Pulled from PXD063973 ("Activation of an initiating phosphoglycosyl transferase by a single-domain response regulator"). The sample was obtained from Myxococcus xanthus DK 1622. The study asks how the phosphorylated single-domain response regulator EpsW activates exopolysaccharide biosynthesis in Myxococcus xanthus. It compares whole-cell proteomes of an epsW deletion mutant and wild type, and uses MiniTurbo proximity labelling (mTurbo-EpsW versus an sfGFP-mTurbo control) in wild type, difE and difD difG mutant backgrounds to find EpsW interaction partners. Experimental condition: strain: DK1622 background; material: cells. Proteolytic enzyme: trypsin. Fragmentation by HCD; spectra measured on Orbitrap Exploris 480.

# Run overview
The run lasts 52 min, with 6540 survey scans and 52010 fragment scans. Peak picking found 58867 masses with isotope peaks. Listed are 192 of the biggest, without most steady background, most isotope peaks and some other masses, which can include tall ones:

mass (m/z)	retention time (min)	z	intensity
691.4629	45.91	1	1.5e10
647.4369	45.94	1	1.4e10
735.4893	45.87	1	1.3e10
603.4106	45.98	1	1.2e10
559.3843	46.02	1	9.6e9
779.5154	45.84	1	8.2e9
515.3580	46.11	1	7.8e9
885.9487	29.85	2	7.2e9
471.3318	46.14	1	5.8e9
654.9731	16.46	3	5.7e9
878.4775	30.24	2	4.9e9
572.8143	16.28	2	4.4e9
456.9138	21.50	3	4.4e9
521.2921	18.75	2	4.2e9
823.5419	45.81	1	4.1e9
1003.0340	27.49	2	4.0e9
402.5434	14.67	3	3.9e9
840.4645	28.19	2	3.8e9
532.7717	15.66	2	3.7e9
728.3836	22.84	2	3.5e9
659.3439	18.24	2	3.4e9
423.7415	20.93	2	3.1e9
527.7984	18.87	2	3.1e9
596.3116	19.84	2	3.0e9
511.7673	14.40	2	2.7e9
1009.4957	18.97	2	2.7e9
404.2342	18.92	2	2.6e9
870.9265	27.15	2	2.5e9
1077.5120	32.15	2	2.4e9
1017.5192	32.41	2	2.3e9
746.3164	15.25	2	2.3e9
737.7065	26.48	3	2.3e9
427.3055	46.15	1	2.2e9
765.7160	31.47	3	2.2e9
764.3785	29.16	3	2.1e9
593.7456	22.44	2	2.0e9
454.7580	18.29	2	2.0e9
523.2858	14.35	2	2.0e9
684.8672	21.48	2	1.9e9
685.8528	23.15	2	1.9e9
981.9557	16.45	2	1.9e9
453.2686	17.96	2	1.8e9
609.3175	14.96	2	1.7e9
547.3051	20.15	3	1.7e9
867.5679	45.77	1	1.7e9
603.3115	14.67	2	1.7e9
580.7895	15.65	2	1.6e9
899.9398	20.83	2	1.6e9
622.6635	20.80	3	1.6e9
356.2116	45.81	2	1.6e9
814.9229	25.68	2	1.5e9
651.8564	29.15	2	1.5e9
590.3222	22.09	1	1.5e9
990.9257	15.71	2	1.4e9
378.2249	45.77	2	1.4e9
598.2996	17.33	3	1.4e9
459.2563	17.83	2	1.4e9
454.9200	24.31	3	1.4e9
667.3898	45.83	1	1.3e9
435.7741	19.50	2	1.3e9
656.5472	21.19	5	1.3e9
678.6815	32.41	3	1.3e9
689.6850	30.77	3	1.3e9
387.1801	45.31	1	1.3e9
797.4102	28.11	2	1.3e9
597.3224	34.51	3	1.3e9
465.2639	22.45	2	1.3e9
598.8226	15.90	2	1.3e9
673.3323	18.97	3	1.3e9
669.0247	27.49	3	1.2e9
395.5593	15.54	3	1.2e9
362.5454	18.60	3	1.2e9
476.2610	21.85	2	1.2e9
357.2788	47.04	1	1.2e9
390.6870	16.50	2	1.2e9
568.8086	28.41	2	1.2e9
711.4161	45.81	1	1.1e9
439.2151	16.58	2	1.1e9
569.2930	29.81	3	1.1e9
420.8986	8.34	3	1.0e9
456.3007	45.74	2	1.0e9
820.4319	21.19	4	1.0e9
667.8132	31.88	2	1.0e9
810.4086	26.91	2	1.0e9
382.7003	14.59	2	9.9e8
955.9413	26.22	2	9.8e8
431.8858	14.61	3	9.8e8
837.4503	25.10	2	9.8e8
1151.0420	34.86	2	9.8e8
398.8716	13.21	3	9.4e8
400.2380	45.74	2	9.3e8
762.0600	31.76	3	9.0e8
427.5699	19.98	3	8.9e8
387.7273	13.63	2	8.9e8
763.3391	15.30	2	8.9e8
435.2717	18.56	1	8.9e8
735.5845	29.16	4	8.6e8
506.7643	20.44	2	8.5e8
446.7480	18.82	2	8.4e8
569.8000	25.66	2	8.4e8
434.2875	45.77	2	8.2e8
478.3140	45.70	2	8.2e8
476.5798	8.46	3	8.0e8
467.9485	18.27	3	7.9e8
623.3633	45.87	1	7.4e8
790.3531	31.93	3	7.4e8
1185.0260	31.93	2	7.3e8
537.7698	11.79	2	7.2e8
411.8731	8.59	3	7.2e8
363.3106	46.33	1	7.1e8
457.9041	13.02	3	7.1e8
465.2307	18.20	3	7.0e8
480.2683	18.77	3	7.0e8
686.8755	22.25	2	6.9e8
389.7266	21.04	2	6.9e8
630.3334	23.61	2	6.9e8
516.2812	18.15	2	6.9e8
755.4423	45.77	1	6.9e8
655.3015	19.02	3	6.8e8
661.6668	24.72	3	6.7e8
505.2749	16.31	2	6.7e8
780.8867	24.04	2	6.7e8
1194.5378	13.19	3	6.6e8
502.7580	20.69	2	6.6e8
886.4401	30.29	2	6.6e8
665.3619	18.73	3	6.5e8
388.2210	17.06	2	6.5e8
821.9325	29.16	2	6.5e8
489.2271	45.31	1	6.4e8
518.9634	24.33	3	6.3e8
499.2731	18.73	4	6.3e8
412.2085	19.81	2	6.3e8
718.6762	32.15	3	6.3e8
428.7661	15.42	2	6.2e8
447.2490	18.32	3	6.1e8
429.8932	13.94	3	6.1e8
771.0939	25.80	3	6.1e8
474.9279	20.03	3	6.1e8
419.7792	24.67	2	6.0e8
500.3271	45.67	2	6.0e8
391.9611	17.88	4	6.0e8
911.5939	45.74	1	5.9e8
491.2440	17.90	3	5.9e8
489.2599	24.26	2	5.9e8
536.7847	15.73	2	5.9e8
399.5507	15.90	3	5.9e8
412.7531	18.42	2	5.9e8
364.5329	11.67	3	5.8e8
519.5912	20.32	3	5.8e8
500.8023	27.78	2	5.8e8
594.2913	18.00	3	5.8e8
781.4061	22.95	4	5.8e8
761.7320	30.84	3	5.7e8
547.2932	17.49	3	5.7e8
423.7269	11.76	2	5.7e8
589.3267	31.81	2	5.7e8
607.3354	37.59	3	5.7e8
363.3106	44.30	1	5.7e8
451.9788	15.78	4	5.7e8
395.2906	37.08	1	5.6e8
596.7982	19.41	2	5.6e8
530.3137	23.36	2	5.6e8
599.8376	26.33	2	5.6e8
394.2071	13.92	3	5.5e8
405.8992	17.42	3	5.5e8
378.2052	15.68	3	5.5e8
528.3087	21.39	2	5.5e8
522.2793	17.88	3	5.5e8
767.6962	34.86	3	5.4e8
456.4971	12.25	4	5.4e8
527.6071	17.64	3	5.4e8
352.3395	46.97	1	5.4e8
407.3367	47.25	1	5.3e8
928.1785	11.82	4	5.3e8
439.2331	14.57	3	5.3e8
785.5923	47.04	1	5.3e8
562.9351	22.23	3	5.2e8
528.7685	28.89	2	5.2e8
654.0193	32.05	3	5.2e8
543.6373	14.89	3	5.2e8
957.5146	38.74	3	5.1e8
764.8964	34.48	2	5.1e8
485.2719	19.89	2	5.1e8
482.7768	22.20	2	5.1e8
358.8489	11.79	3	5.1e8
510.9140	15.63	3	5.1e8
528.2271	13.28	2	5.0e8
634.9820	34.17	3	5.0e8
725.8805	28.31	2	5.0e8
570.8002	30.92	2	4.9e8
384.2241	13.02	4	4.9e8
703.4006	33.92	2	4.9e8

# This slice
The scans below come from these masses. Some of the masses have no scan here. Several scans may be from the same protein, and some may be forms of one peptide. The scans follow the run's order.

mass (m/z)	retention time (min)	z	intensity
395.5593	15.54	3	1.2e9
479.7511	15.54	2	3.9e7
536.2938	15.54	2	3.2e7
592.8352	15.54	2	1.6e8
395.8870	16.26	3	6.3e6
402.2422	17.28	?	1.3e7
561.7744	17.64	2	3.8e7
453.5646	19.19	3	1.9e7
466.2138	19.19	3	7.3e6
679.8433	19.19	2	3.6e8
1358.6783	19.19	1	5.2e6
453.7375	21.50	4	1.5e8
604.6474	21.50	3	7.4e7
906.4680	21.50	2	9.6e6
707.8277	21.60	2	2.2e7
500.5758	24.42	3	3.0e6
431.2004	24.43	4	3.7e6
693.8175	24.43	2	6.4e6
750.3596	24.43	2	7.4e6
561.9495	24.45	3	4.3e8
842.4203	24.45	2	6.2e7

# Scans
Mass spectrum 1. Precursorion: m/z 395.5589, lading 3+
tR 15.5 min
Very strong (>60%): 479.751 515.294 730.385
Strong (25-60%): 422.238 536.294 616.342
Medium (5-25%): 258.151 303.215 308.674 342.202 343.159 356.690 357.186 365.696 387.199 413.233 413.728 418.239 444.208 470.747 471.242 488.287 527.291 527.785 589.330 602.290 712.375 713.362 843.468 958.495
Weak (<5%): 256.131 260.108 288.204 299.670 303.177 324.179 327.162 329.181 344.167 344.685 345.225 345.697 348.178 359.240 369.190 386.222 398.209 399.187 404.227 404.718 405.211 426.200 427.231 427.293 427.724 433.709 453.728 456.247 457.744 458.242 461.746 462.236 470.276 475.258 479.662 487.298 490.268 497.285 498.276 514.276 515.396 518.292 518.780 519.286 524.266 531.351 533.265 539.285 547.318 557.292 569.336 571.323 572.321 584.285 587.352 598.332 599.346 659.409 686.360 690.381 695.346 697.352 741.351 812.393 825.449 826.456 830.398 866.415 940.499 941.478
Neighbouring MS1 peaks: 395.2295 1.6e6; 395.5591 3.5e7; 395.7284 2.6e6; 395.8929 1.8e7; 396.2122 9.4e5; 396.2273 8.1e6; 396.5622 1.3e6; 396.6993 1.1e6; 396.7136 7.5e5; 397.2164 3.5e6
Putative peptide: IIDINTPDRK
Assignment confidence: 99%
Close rivals: none in contention
Protein: Small ribosomal subunit protein bS1 (rpsA, Q1D5U8)
Fragment ions: y4++ 258.151; y5-H2O++ 299.670; y2+ 303.215; y5++ 308.674; int. INT 329.181; b3+ 342.202; int. DIN 343.159; y6-H2O++ 356.690; y6-NH3++ 357.186; y6++ 365.696; int. PDR 369.190; y7-H2O++ 413.233; y7-NH3++ 413.728; y3+ 418.239; y7++ 422.238; int. DINT 444.208; int. IDIN 456.247; y8-H2O++ 470.747; y8-NH3++ 471.242; y8++ 479.751; y4-H2O+ 497.285; y4+ 515.294; y9-H2O++ 527.291; y9-NH3++ 527.785; y9++ 536.294; y5-H2O+ 598.332; y5+ 616.342; y6-H2O+ 712.375; y6-NH3+ 713.362; y6+ 730.385; y7+ 843.468; y8-NH3+ 941.478; y8+ 958.495

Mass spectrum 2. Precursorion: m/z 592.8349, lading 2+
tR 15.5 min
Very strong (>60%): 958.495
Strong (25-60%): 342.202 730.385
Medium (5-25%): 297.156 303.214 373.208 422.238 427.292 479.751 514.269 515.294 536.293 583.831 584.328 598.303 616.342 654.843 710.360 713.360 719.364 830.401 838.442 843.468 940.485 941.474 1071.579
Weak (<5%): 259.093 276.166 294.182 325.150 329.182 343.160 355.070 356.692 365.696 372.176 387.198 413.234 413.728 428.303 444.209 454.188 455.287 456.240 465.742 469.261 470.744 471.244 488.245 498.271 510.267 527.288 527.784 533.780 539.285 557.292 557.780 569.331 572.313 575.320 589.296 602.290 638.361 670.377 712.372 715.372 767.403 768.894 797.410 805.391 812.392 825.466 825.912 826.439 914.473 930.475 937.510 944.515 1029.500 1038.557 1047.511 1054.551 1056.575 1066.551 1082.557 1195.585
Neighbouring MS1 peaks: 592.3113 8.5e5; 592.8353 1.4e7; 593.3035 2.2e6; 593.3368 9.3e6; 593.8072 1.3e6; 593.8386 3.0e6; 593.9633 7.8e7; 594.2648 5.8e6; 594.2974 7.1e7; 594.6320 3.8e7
Same neutral mass as scan 1, at another charge and at about the same time. Shared peaks include that scan's y5+, y6+, y6++, y7+, y7++, y8+, y8++ and y9++.
Putative peptide: IIDINTPDRK
Assignment confidence: 99%
Close rivals: none in contention
Protein: Small ribosomal subunit protein bS1 (rpsA, Q1D5U8)
Fragment ions: y2+ 303.214; int. INT 329.182; b3+ 342.202; int. DIN 343.160; y6-H2O++ 356.692; y6++ 365.696; y7-H2O++ 413.234; y7-NH3++ 413.728; y7++ 422.238; a4+ 427.292; int. DINT 444.209; b4+ 455.287; y8-H2O++ 470.744; y8++ 479.751; y4-NH3+ 498.271; y4+ 515.294; y9-H2O++ 527.288; y9-NH3++ 527.784; y9++ 536.293; b5+ 569.331; prec-H2O++ 583.831; prec-NH3++ 584.328; y5+ 616.342; b6+ 670.377; y6-H2O+ 712.372; y6-NH3+ 713.360; y6+ 730.385; y7-NH3+ 826.439; y7+ 843.468; y8-H2O+ 940.485; y8-NH3+ 941.474; y8+ 958.495; b9+ 1038.557; y9-NH3+ 1054.551; y9+ 1071.579

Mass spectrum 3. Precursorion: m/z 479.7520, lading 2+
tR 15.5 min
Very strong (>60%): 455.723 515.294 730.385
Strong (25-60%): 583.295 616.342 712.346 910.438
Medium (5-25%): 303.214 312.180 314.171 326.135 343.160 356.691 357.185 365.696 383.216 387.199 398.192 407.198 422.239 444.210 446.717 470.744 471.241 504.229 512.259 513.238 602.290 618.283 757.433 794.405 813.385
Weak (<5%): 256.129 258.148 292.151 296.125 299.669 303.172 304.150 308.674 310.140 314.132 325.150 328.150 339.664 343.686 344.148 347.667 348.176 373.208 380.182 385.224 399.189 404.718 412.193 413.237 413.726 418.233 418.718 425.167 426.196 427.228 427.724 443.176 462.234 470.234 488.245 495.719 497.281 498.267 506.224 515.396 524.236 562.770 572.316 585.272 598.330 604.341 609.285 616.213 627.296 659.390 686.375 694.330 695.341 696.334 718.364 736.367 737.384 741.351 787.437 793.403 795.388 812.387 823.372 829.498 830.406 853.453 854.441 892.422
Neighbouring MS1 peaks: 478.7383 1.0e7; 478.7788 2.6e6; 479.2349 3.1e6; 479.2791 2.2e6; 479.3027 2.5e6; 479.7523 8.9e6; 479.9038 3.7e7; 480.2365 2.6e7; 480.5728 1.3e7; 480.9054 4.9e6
Compared with scan 1, this peptide measures about 226.17 Da lighter. The two peak together, so the shorter may have broken off the longer in the ion source. Shared peaks include scan 1's y2+, y4+, y4++, y5+, y5++, y6+, y6++ and y7++.
Putative peptide: DINTPDRK
Assignment confidence: 99%
Close rivals: none in contention
Protein: Small ribosomal subunit protein bS1 (rpsA, Q1D5U8)
Fragment ions: y4++ 258.148; int. TPD-H2O 296.125; y5-H2O++ 299.669; y2+ 303.214; y5++ 308.674; int. TPD 314.132; b3-H2O+ 325.150; b3-NH3+ 326.135; b3+ 343.160; y6-H2O++ 356.691; y6-NH3++ 357.185; y6++ 365.696; y7-H2O++ 413.237; y7-NH3++ 413.726; y7++ 422.239; b4-H2O+ 426.196; b4+ 444.210; int. TPDR 470.234; prec-H2O++ 470.744; prec-NH3++ 471.241; y4-H2O+ 497.281; y4-NH3+ 498.267; y4+ 515.294; b5-NH3+ 524.236; y5-H2O+ 598.330; y5+ 616.342; y6+ 730.385; b7+ 812.387

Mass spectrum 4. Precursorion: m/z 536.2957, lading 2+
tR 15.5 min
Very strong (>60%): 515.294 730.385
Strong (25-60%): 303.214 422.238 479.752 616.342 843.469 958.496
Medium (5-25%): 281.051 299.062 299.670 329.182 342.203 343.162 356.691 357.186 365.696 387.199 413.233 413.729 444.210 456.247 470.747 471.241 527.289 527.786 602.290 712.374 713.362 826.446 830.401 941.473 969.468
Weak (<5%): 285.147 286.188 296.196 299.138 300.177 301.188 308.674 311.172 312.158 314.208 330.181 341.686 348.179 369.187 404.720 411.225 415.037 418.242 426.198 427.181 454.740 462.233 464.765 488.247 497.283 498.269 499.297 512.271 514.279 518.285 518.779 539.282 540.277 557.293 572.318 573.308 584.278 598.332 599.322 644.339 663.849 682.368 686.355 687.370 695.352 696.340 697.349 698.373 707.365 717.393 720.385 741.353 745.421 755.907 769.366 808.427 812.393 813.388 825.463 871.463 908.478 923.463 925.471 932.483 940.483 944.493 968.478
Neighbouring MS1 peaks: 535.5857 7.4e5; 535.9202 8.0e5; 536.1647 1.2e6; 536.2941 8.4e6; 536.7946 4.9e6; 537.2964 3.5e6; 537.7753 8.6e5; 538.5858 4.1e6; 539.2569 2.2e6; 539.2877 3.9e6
Compared with scan 1, the neutral mass is about 113.08 Da lighter. The two peak together, so the shorter may have broken off the longer in the ion source. Recurring here: that scan's y5+, y5++, y6+, y6++, y7+, y7++, y8+ and y8++.
Putative peptide: IDINTPDRK
Assignment confidence: 99%
Close rivals: none in contention
Protein: Small ribosomal subunit protein bS1 (rpsA, Q1D5U8)
Fragment ions: y2-NH3+ 286.188; y5-H2O++ 299.670; y2+ 303.214; y5++ 308.674; int. INT-H2O 311.172; a3+ 314.208; int. INT 329.182; b3+ 342.203; int. DIN 343.162; y6-H2O++ 356.691; y6-NH3++ 357.186; y6++ 365.696; int. PDR 369.187; y7-H2O++ 413.233; y7-NH3++ 413.729; y3+ 418.242; y7++ 422.238; int. DINT 444.210; b4+ 456.247; y8-H2O++ 470.747; y8-NH3++ 471.241; y8++ 479.752; y4-H2O+ 497.283; y4-NH3+ 498.269; y4+ 515.294; prec-H2O++ 527.289; prec-H2O++ M+1 527.786; b5-H2O+ 539.282; b5+ 557.293; y5-H2O+ 598.332; y5+ 616.342; y6-H2O+ 712.374; y6-NH3+ 713.362; y6+ 730.385; b7+ 769.366; y7-H2O+ 825.463; y7-NH3+ 826.446; y7+ 843.469; b8+ 925.471; y8-H2O+ 940.483; y8-NH3+ 941.473; y8+ 958.496

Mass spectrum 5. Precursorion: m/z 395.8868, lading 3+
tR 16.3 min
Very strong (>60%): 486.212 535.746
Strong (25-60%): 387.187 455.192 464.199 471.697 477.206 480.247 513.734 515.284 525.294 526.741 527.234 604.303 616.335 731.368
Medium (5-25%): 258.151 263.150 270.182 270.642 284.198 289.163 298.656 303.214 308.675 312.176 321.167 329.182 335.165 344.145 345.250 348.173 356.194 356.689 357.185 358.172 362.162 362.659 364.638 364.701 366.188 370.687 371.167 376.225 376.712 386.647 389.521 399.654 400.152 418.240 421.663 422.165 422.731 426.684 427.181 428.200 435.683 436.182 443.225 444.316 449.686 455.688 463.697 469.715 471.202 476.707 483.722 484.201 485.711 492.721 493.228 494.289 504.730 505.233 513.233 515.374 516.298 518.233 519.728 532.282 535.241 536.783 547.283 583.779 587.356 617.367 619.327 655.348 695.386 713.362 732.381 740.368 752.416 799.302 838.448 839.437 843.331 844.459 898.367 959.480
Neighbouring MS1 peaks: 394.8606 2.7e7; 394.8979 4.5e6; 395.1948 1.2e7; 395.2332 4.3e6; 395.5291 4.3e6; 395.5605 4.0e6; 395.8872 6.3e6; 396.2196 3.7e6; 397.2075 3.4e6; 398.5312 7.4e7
Against scan 2, this peptide measures about 0.98 Da heavier. Recurring here: that scan's y2+, y4+ and y5+. Moved by the same mass, divided by the ion's charge: that scan's y6+ to 731.368, y6++ to 366.188, y7+ to 844.459, y7++ to 422.731, y8+ to 959.480.
Putative peptide: IIDIN(deam)TPDRK
Assignment confidence: 99%
Close rivals: none in contention
Protein: Small ribosomal subunit protein bS1 (rpsA, Q1D5U8)
Fragment ions: y4++ 258.151; y2+ 303.214; y5++ 308.675; y6-H2O++ 357.185; y6++ 366.188; y3+ 418.240; y7++ 422.731; y8++ 480.247; y4+ 515.284; y9++ 536.783; y5+ 616.335; y6-H2O+ 713.362; y6+ 731.368; y7+ 844.459; y8+ 959.480

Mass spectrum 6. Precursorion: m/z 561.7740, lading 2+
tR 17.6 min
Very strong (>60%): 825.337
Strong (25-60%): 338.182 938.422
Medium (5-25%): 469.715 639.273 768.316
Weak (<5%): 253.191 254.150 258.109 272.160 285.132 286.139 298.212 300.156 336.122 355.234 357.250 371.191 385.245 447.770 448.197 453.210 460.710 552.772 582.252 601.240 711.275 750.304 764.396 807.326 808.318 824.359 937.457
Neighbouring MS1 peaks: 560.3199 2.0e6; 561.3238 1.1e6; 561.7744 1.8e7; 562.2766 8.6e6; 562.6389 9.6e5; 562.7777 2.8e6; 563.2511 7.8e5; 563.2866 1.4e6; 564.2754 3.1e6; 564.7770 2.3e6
Putative peptide: ALIGEGEDYR
Assignment confidence: 99%
Close rivals: none in contention
Protein: Small ribosomal subunit protein bS1 (rpsA, Q1D5U8)
Fragment ions: b3+ 298.212; int. IGE 300.156; y2+ 338.182; b4+ 355.234; y3+ 453.210; y8-H2O++ 460.710; y8++ 469.715; prec-H2O++ 552.772; y4+ 582.252; y5+ 639.273; y6-H2O+ 750.304; y6+ 768.316; y7-H2O+ 807.326; y7-NH3+ 808.318; y7+ 825.337; y8+ 938.422

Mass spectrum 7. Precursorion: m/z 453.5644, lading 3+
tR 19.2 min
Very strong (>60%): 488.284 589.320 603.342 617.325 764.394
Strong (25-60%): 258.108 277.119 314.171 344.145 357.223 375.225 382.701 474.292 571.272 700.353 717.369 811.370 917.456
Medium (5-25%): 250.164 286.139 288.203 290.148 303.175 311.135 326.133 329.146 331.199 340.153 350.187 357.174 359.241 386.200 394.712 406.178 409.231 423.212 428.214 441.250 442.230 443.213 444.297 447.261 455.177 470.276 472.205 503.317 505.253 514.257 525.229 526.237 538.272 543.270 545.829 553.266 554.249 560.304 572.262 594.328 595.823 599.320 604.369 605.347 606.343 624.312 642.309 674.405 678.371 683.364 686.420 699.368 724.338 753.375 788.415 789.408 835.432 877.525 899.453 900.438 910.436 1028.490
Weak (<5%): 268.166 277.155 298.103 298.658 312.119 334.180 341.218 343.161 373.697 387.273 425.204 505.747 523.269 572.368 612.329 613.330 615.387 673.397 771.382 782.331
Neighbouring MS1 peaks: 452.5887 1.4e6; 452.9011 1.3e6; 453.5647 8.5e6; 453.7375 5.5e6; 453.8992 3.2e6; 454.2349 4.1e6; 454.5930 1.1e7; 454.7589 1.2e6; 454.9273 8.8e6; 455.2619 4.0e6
Putative peptide: DVVQEAQDVEVK
Assignment confidence: 99%
Close rivals: none in contention
Protein: Small ribosomal subunit protein bS1 (rpsA, Q1D5U8)
Fragment ions: int. QEA-H2O 311.135; b3+ 314.171; int. DVE-H2O 326.133; int. QEA 329.146; int. QDV 343.161; int. DVE 344.145; y6-H2O++ 350.187; y3+ 375.225; y7-NH3++ 386.200; y7++ 394.712; b4-NH3+ 425.204; int. VQEA 428.214; b4+ 442.230; int. DVEV 443.213; int. QDVE 472.205; y4+ 474.292; y9-H2O++ 514.257; b5-H2O+ 553.266; b5-NH3+ 554.249; b5+ 571.272; y5+ 589.320; y11-H2O++ 613.330; b6+ 642.309; y6-H2O+ 699.368; y6-NH3+ 700.353; y7-NH3+ 771.382; y7+ 788.415; y8-H2O+ 899.453; y8-NH3+ 900.438; y8+ 917.456; y9-NH3+ 1028.490

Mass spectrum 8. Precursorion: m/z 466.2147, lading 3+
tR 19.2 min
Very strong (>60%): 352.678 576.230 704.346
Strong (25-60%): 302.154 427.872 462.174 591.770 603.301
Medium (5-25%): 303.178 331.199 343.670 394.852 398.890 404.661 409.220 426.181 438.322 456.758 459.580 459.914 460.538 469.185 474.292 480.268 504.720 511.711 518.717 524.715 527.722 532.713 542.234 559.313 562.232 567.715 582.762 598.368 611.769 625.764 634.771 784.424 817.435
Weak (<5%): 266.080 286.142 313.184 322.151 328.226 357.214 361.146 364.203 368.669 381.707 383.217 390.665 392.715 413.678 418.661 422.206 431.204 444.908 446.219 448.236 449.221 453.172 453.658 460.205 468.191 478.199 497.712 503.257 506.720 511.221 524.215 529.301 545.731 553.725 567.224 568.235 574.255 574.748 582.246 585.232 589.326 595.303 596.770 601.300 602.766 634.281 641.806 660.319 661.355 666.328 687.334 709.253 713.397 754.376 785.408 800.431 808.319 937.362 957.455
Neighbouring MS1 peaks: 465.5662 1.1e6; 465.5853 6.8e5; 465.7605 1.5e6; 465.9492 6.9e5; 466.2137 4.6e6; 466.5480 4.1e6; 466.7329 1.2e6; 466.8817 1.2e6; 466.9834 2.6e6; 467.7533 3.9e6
Putative peptide: unidentified

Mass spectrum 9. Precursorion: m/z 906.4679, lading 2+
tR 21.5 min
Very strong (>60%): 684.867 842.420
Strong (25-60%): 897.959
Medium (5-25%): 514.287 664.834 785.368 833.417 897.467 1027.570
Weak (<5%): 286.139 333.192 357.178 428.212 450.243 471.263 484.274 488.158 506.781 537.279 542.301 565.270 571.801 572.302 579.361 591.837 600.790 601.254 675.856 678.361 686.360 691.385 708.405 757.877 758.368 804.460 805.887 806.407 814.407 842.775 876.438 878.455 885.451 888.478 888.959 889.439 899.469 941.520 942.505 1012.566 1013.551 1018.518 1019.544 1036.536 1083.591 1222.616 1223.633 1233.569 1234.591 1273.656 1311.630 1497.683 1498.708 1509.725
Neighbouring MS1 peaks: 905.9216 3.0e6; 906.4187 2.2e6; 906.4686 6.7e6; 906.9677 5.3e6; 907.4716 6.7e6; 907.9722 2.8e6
Putative peptide: ALIGEGEDYREYLRK
Assignment confidence: 99%
Close rivals: none in contention
Protein: Small ribosomal subunit protein bS1 (rpsA, Q1D5U8)
Fragment ions: int. IGEG 357.178; b5+ 484.274; y7++ 514.287; y8++ 571.801; y8++ M+1 572.302; y4+ 579.361; y10++ 664.834; y5+ 708.405; b8+ 785.368; y13-NH3++ 805.887; y13++ 814.407; b14++ 833.417; prec-H2O++ 897.467; prec-NH3++ 897.959; y7+ 1027.570; b11+ 1233.569; y10-NH3+ 1311.630; y12-NH3+ 1497.683; b13+ 1509.725

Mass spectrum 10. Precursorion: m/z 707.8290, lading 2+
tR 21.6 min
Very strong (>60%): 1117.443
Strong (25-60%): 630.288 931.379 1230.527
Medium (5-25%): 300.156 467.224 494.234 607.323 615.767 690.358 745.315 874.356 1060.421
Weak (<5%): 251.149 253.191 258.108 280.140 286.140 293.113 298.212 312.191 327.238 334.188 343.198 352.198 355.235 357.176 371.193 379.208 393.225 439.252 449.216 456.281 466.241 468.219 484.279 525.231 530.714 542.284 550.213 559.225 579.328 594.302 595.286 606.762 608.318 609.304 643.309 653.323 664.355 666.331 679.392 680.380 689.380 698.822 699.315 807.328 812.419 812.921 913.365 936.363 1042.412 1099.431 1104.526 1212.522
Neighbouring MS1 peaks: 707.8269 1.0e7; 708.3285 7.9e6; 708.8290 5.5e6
Compared with scan 6, this peptide measures about 292.11 Da heavier. Recurring here: that scan's b3+ and b4+. Moved by the same mass: scan 6's y2+ to 630.288 (y4+ here), y3+ to 745.315 (y5+ here), y4+ to 874.356 (y6+ here), y5+ to 931.379 (y7+ here), y6+ to 1060.421 (y8+ here).
Putative peptide: ALIGEGEDYREY
Assignment confidence: 99%
Close rivals: none in contention
Protein: Small ribosomal subunit protein bS1 (rpsA, Q1D5U8)
Fragment ions: y2-H2O+ 293.113; b3+ 298.212; int. IGE 300.156; a4+ 327.238; b4+ 355.235; int. IGEG 357.176; y3-H2O+ 449.216; a5+ 456.281; y3+ 467.224; b5+ 484.279; y8++ 530.714; y9++ 559.225; y10-H2O++ 606.762; y10++ 615.767; y4+ 630.288; prec-H2O++ 698.822; prec-NH3++ 699.315; y5+ 745.315; y6+ 874.356; y7-H2O+ 913.365; y7+ 931.379; y8-H2O+ 1042.412; y8+ 1060.421; y9-H2O+ 1099.431; b10+ 1104.526; y9+ 1117.443; y10-H2O+ 1212.522; y10+ 1230.527

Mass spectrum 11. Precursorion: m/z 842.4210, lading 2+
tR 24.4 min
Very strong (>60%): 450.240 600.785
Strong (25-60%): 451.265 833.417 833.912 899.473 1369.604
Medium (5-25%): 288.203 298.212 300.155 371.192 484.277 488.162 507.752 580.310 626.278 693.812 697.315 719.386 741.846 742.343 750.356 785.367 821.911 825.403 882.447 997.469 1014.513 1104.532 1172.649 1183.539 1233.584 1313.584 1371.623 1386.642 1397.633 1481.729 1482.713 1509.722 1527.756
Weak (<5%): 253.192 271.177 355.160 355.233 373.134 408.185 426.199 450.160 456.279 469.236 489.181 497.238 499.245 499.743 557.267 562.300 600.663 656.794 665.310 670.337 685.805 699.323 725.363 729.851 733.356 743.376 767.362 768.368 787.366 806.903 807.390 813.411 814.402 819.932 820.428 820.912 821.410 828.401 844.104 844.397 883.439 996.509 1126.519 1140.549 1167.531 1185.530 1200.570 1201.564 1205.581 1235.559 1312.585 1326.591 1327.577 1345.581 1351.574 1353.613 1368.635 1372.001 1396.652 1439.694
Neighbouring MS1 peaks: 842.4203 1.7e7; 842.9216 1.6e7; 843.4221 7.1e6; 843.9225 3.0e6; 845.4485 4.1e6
Relative to scan 9, the neutral mass is about 128.09 Da lighter. Shared peaks include scan 9's b5+, b8+, b11+ and b13+. Shifted by that mass, divided by the ion's charge: scan 9's y4+ to 451.265 (y3+ here), y5+ to 580.310 (y4+ here), y7+ to 899.473 (y6+ here), y8++ to 507.752 (y7++ here), y10++ to 600.785 (y9++ here).
Putative peptide: ALIGEGEDYREYLR
Assignment confidence: 99%
Close rivals: none in contention
Protein: Small ribosomal subunit protein bS1 (rpsA, Q1D5U8)
Fragment ions: y2-NH3+ 271.177; y2+ 288.203; b3+ 298.212; int. IGE 300.155; b4+ 355.233; int. GEGE 373.134; y3+ 451.265; a5+ 456.279; b5+ 484.277; y7-NH3++ 499.245; y7-NH3++ M+1 499.743; y7++ 507.752; y4-H2O+ 562.300; y4+ 580.310; y9++ 600.785; y10-NH3++ 656.794; y10++ 665.310; b7+ 670.337; y11++ 693.812; y5-NH3+ 719.386; y12-NH3++ 741.846; y12-NH3++ M+1 742.343; y12++ 750.356; b8-H2O+ 767.362; b8+ 785.367; y13++ 806.903; prec-H2O++ 833.417; prec-NH3++ 833.912; y6-NH3+ 882.447; y6+ 899.473; y7-NH3+ 997.469; y7+ 1014.513; b10+ 1104.532; y8-NH3+ 1126.519; y9-NH3+ 1183.539; y9+ 1200.570; a11+ 1205.581; b11+ 1233.584; y10-NH3+ 1312.585; y10-NH3+ M+1 1313.584; y11-H2O+ 1368.635; y11-NH3+ 1369.604; y11+ 1386.642; b12+ 1396.652; a13+ 1481.729; b13+ 1509.722

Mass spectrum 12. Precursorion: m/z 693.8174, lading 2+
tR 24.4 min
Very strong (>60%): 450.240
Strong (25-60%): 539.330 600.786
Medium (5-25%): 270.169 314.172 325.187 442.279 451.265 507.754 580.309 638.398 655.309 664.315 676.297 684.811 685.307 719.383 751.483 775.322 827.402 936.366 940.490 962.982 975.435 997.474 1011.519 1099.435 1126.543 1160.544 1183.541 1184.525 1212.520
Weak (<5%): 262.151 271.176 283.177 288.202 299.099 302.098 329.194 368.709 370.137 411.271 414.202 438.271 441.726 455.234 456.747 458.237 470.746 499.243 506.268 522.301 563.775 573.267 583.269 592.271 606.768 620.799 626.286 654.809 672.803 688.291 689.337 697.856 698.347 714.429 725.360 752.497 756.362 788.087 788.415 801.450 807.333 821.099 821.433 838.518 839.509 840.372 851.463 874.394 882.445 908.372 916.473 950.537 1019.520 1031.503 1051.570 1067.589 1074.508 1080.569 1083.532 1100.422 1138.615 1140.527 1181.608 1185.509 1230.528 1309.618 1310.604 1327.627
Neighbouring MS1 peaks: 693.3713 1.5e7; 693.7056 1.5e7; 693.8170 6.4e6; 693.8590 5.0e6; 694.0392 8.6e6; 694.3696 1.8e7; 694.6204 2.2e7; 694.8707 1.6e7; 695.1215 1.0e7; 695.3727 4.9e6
Relative to scan 11, this peptide measures about 297.21 Da lighter. The two peak together, so the shorter may have broken off the longer in the ion source. Recurring here: scan 11's y2+, y3+, y4+, y7++ and y9++. Shifted by that mass: scan 11's b10+ to 807.333 (b7+ here), b11+ to 936.366 (b8+ here), b12+ to 1099.435 (b9+ here), b13+ to 1212.520 (b10+ here).
Putative peptide: GEGEDYREYLR
Assignment confidence: 99%
Close rivals: none in contention
Protein: Small ribosomal subunit protein bS1 (rpsA, Q1D5U8)
Fragment ions: y2-NH3+ 271.176; y2+ 288.202; int. GED 302.098; y5++ 368.709; y6-NH3++ 441.726; y6++ 450.240; y3+ 451.265; y7-NH3++ 499.243; y7++ 507.754; y4+ 580.309; y9-NH3++ 592.271; y9++ 600.786; b10++ 606.768; prec-H2O++ 684.811; prec-NH3++ 685.307; y5-NH3+ 719.383; b7+ 807.333; y6-NH3+ 882.445; a8+ 908.372; b8+ 936.366; y7-NH3+ 997.474; b9+ 1099.435; y9-NH3+ 1183.541; a10+ 1184.525; b10+ 1212.520

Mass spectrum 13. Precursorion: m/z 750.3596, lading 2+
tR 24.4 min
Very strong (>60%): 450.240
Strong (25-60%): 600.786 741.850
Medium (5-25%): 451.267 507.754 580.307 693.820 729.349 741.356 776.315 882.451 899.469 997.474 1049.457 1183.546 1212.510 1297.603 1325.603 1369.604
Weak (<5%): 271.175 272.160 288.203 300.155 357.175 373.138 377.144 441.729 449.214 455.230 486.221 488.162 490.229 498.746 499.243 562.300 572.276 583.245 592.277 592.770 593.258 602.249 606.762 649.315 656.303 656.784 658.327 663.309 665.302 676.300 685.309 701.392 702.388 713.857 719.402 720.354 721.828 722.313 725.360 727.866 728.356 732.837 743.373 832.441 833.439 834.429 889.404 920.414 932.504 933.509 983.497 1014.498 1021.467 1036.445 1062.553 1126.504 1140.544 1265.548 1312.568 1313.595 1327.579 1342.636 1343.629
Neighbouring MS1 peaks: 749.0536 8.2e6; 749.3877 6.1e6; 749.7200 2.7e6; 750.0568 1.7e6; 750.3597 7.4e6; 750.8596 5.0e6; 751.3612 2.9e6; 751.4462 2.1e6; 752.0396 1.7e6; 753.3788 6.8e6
Relative to scan 12, this peptide measures about 113.08 Da heavier. The two peak together, so the shorter may have broken off the longer in the ion source. Shared peaks include that scan's y2+, y3+, y4+, y6++, y7++ and y9++. Shifted by that mass, divided by the ion's charge: scan 12's b7+ to 920.414 (b8+ here), b8+ to 1049.457 (b9+ here), b9+ to 1212.510 (b10+ here), b10+ to 1325.603 (b11+ here), b10++ to 663.309 (b11++ here).
Putative peptide: IGEGEDYREYLR
Assignment confidence: 99%
Close rivals: none in contention
Protein: Small ribosomal subunit protein bS1 (rpsA, Q1D5U8)
Fragment ions: y2-NH3+ 271.175; a3+ 272.160; y2+ 288.203; b3+ 300.155; b4+ 357.175; int. GEGE 373.138; y6-NH3++ 441.729; int. YRE 449.214; y6++ 450.240; y3+ 451.267; b5+ 486.221; y7-H2O++ 498.746; y7-NH3++ 499.243; y7++ 507.754; y4-H2O+ 562.300; y8++ 572.276; y4+ 580.307; b6-H2O+ 583.245; y9-NH3++ 592.277; y9++ 600.786; b10++ 606.762; y10-H2O++ 656.303; y10-NH3++ 656.784; b11++ 663.309; y10++ 665.302; y11-NH3++ 685.309; y11++ 693.820; prec-H2O++ 741.356; prec-NH3++ 741.850; y6-NH3+ 882.451; y6+ 899.469; b8+ 920.414; y7-NH3+ 997.474; y7+ 1014.498; b9+ 1049.457; y8-NH3+ 1126.504; y9-NH3+ 1183.546; b10+ 1212.510; a11+ 1297.603; y10-NH3+ 1312.568; b11+ 1325.603; y11-NH3+ 1369.604

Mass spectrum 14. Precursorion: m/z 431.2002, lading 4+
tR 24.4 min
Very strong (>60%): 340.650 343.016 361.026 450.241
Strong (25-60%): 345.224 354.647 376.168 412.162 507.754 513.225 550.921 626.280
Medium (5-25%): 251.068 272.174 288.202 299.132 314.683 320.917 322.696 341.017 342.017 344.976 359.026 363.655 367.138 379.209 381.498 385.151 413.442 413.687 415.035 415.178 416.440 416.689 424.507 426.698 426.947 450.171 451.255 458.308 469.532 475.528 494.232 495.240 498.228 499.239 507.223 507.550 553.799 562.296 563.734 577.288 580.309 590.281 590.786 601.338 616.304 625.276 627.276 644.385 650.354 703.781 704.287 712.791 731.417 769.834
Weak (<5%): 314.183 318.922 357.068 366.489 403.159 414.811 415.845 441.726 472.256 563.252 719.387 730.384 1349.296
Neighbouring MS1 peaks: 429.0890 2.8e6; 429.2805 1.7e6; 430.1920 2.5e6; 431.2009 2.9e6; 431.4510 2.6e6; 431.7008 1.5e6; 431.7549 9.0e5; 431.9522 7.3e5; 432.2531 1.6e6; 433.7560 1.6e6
Against scan 11, the neutral mass is about 37.94 Da heavier. Recurring here: that scan's y2+, y4+ and y7++. Moved by the same mass, divided by the ion's charge: scan 11's y11++ to 712.791.
Putative peptide: ALIGEGEDYREYLR, carrying a calcium ion in place of two protons (+37.947 Da) at an undetermined site
Assignment confidence: 90%
Close rivals: none in contention
Protein: Small ribosomal subunit protein bS1 (rpsA, Q1D5U8)
Fragment ions: y2+ 288.202; y13++++ 413.442; prec-H2O++++ 426.698; prec-NH3++++ 426.947; y6-NH3++ 441.726; y6++ 450.241; y11+++ 475.528; y7-NH3++ 499.239; y7++ 507.754; y12+++ 513.225; y13+++ 550.921; y4-H2O+ 562.296; y4+ 580.309; y11-H2O++ 703.781; y11-H2O++ M+1 704.287; y11++ 712.791; y5-NH3+ 719.387

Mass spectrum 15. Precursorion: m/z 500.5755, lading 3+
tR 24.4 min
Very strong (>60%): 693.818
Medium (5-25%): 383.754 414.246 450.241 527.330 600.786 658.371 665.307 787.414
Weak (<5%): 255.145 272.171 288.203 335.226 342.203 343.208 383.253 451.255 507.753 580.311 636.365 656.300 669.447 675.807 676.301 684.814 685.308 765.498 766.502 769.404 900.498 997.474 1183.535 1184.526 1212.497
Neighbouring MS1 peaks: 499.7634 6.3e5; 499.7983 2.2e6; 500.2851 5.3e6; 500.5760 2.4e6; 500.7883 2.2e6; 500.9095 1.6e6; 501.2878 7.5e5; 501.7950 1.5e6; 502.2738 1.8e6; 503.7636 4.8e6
Same neutral mass as scan 13, at another charge and at about the same time. The peaks in common include scan 13's y2+, y4+, y6++, y7++, y9++, y10++ and y11++.
Putative peptide: IGEGEDYREYLR
Assignment confidence: 99%
Close rivals: none in contention
Protein: Small ribosomal subunit protein bS1 (rpsA, Q1D5U8)
Fragment ions: y2+ 288.203; y6++ 450.241; y7++ 507.753; y4+ 580.311; y9++ 600.786; y10-H2O++ 656.300; y10++ 665.307; y11-H2O++ 684.814; y11-NH3++ 685.308; y11++ 693.818; y7-NH3+ 997.474; y9-NH3+ 1183.535

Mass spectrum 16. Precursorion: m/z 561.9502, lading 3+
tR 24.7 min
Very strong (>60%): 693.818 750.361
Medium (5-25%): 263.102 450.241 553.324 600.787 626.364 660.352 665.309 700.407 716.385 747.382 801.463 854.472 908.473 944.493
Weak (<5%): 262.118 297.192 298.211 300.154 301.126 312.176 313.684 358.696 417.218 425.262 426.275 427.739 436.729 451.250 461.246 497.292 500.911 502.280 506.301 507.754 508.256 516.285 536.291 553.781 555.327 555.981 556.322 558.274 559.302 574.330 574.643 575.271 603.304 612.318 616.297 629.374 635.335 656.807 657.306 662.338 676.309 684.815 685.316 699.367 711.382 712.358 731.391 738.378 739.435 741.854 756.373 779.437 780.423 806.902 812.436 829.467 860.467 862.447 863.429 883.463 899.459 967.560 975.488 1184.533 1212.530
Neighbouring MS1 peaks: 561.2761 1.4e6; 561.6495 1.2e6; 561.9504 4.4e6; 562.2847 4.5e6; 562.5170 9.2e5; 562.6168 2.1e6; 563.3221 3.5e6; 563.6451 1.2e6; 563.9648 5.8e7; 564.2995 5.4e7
Same neutral mass as scan 11, in a different charge state and at about the same time. The peaks in common include that scan's b3+, y7++, y9++, y10++, y11++, y12++ and y13++.
Putative peptide: ALIGEGEDYREYLR
Assignment confidence: 99%
Close rivals: none in contention
Protein: Small ribosomal subunit protein bS1 (rpsA, Q1D5U8)
Fragment ions: b3+ 298.211; int. IGE 300.154; y6++ 450.241; y7++ 507.754; y7++ M+1 508.256; y9++ 600.787; y10++ 665.309; y11-H2O++ 684.815; y11-H2O++ M+1 685.316; y11++ 693.818; y12++ 750.361; y13++ 806.902
Another precursor seems to contribute: RLGVEAIDLYQIHR (3+), giving y2+ 312.176; y3+ 425.262; y4+ 553.324; b5+ 555.327; b6+ 626.364; y5+ 716.385; y6+ 829.467; b8+ 854.472; y7+ 944.493; b9+ 967.560

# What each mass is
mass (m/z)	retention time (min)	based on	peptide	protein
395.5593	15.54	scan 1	IIDINTPDRK	rpsA
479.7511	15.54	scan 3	DINTPDRK	rpsA
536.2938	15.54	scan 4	IDINTPDRK	rpsA
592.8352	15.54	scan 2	IIDINTPDRK	rpsA
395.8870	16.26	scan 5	IIDIN(deam)TPDRK	rpsA
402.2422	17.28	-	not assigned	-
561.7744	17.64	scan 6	ALIGEGEDYR	rpsA
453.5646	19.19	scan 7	DVVQEAQDVEVK	rpsA
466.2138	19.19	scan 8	not assigned	-
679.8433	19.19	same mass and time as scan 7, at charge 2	DVVQEAQDVEVK	rpsA
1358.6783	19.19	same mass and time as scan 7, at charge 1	DVVQEAQDVEVK	rpsA
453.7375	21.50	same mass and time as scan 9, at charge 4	ALIGEGEDYREYLRK	rpsA
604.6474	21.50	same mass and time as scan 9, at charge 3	ALIGEGEDYREYLRK	rpsA
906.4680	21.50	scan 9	ALIGEGEDYREYLRK	rpsA
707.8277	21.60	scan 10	ALIGEGEDYREY	rpsA
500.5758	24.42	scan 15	IGEGEDYREYLR	rpsA
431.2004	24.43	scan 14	ALIGEGEDYREYLR with a calcium ion in place of two protons (+37.947 Da) (unlocalised)	rpsA
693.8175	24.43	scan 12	GEGEDYREYLR	rpsA
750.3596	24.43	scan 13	IGEGEDYREYLR	rpsA
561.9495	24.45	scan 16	ALIGEGEDYREYLR	rpsA
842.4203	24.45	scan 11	ALIGEGEDYREYLR	rpsA

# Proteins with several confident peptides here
- Scans 1, 2, 3, 4, 5, 6, 7, 9, 10, 11, 12, 13, 14, 15 and 16: 10 peptides of Small ribosomal subunit protein bS1 (rpsA, Q1D5U8). These scans cover residues 509-530 and 537-551 of its 570 residues.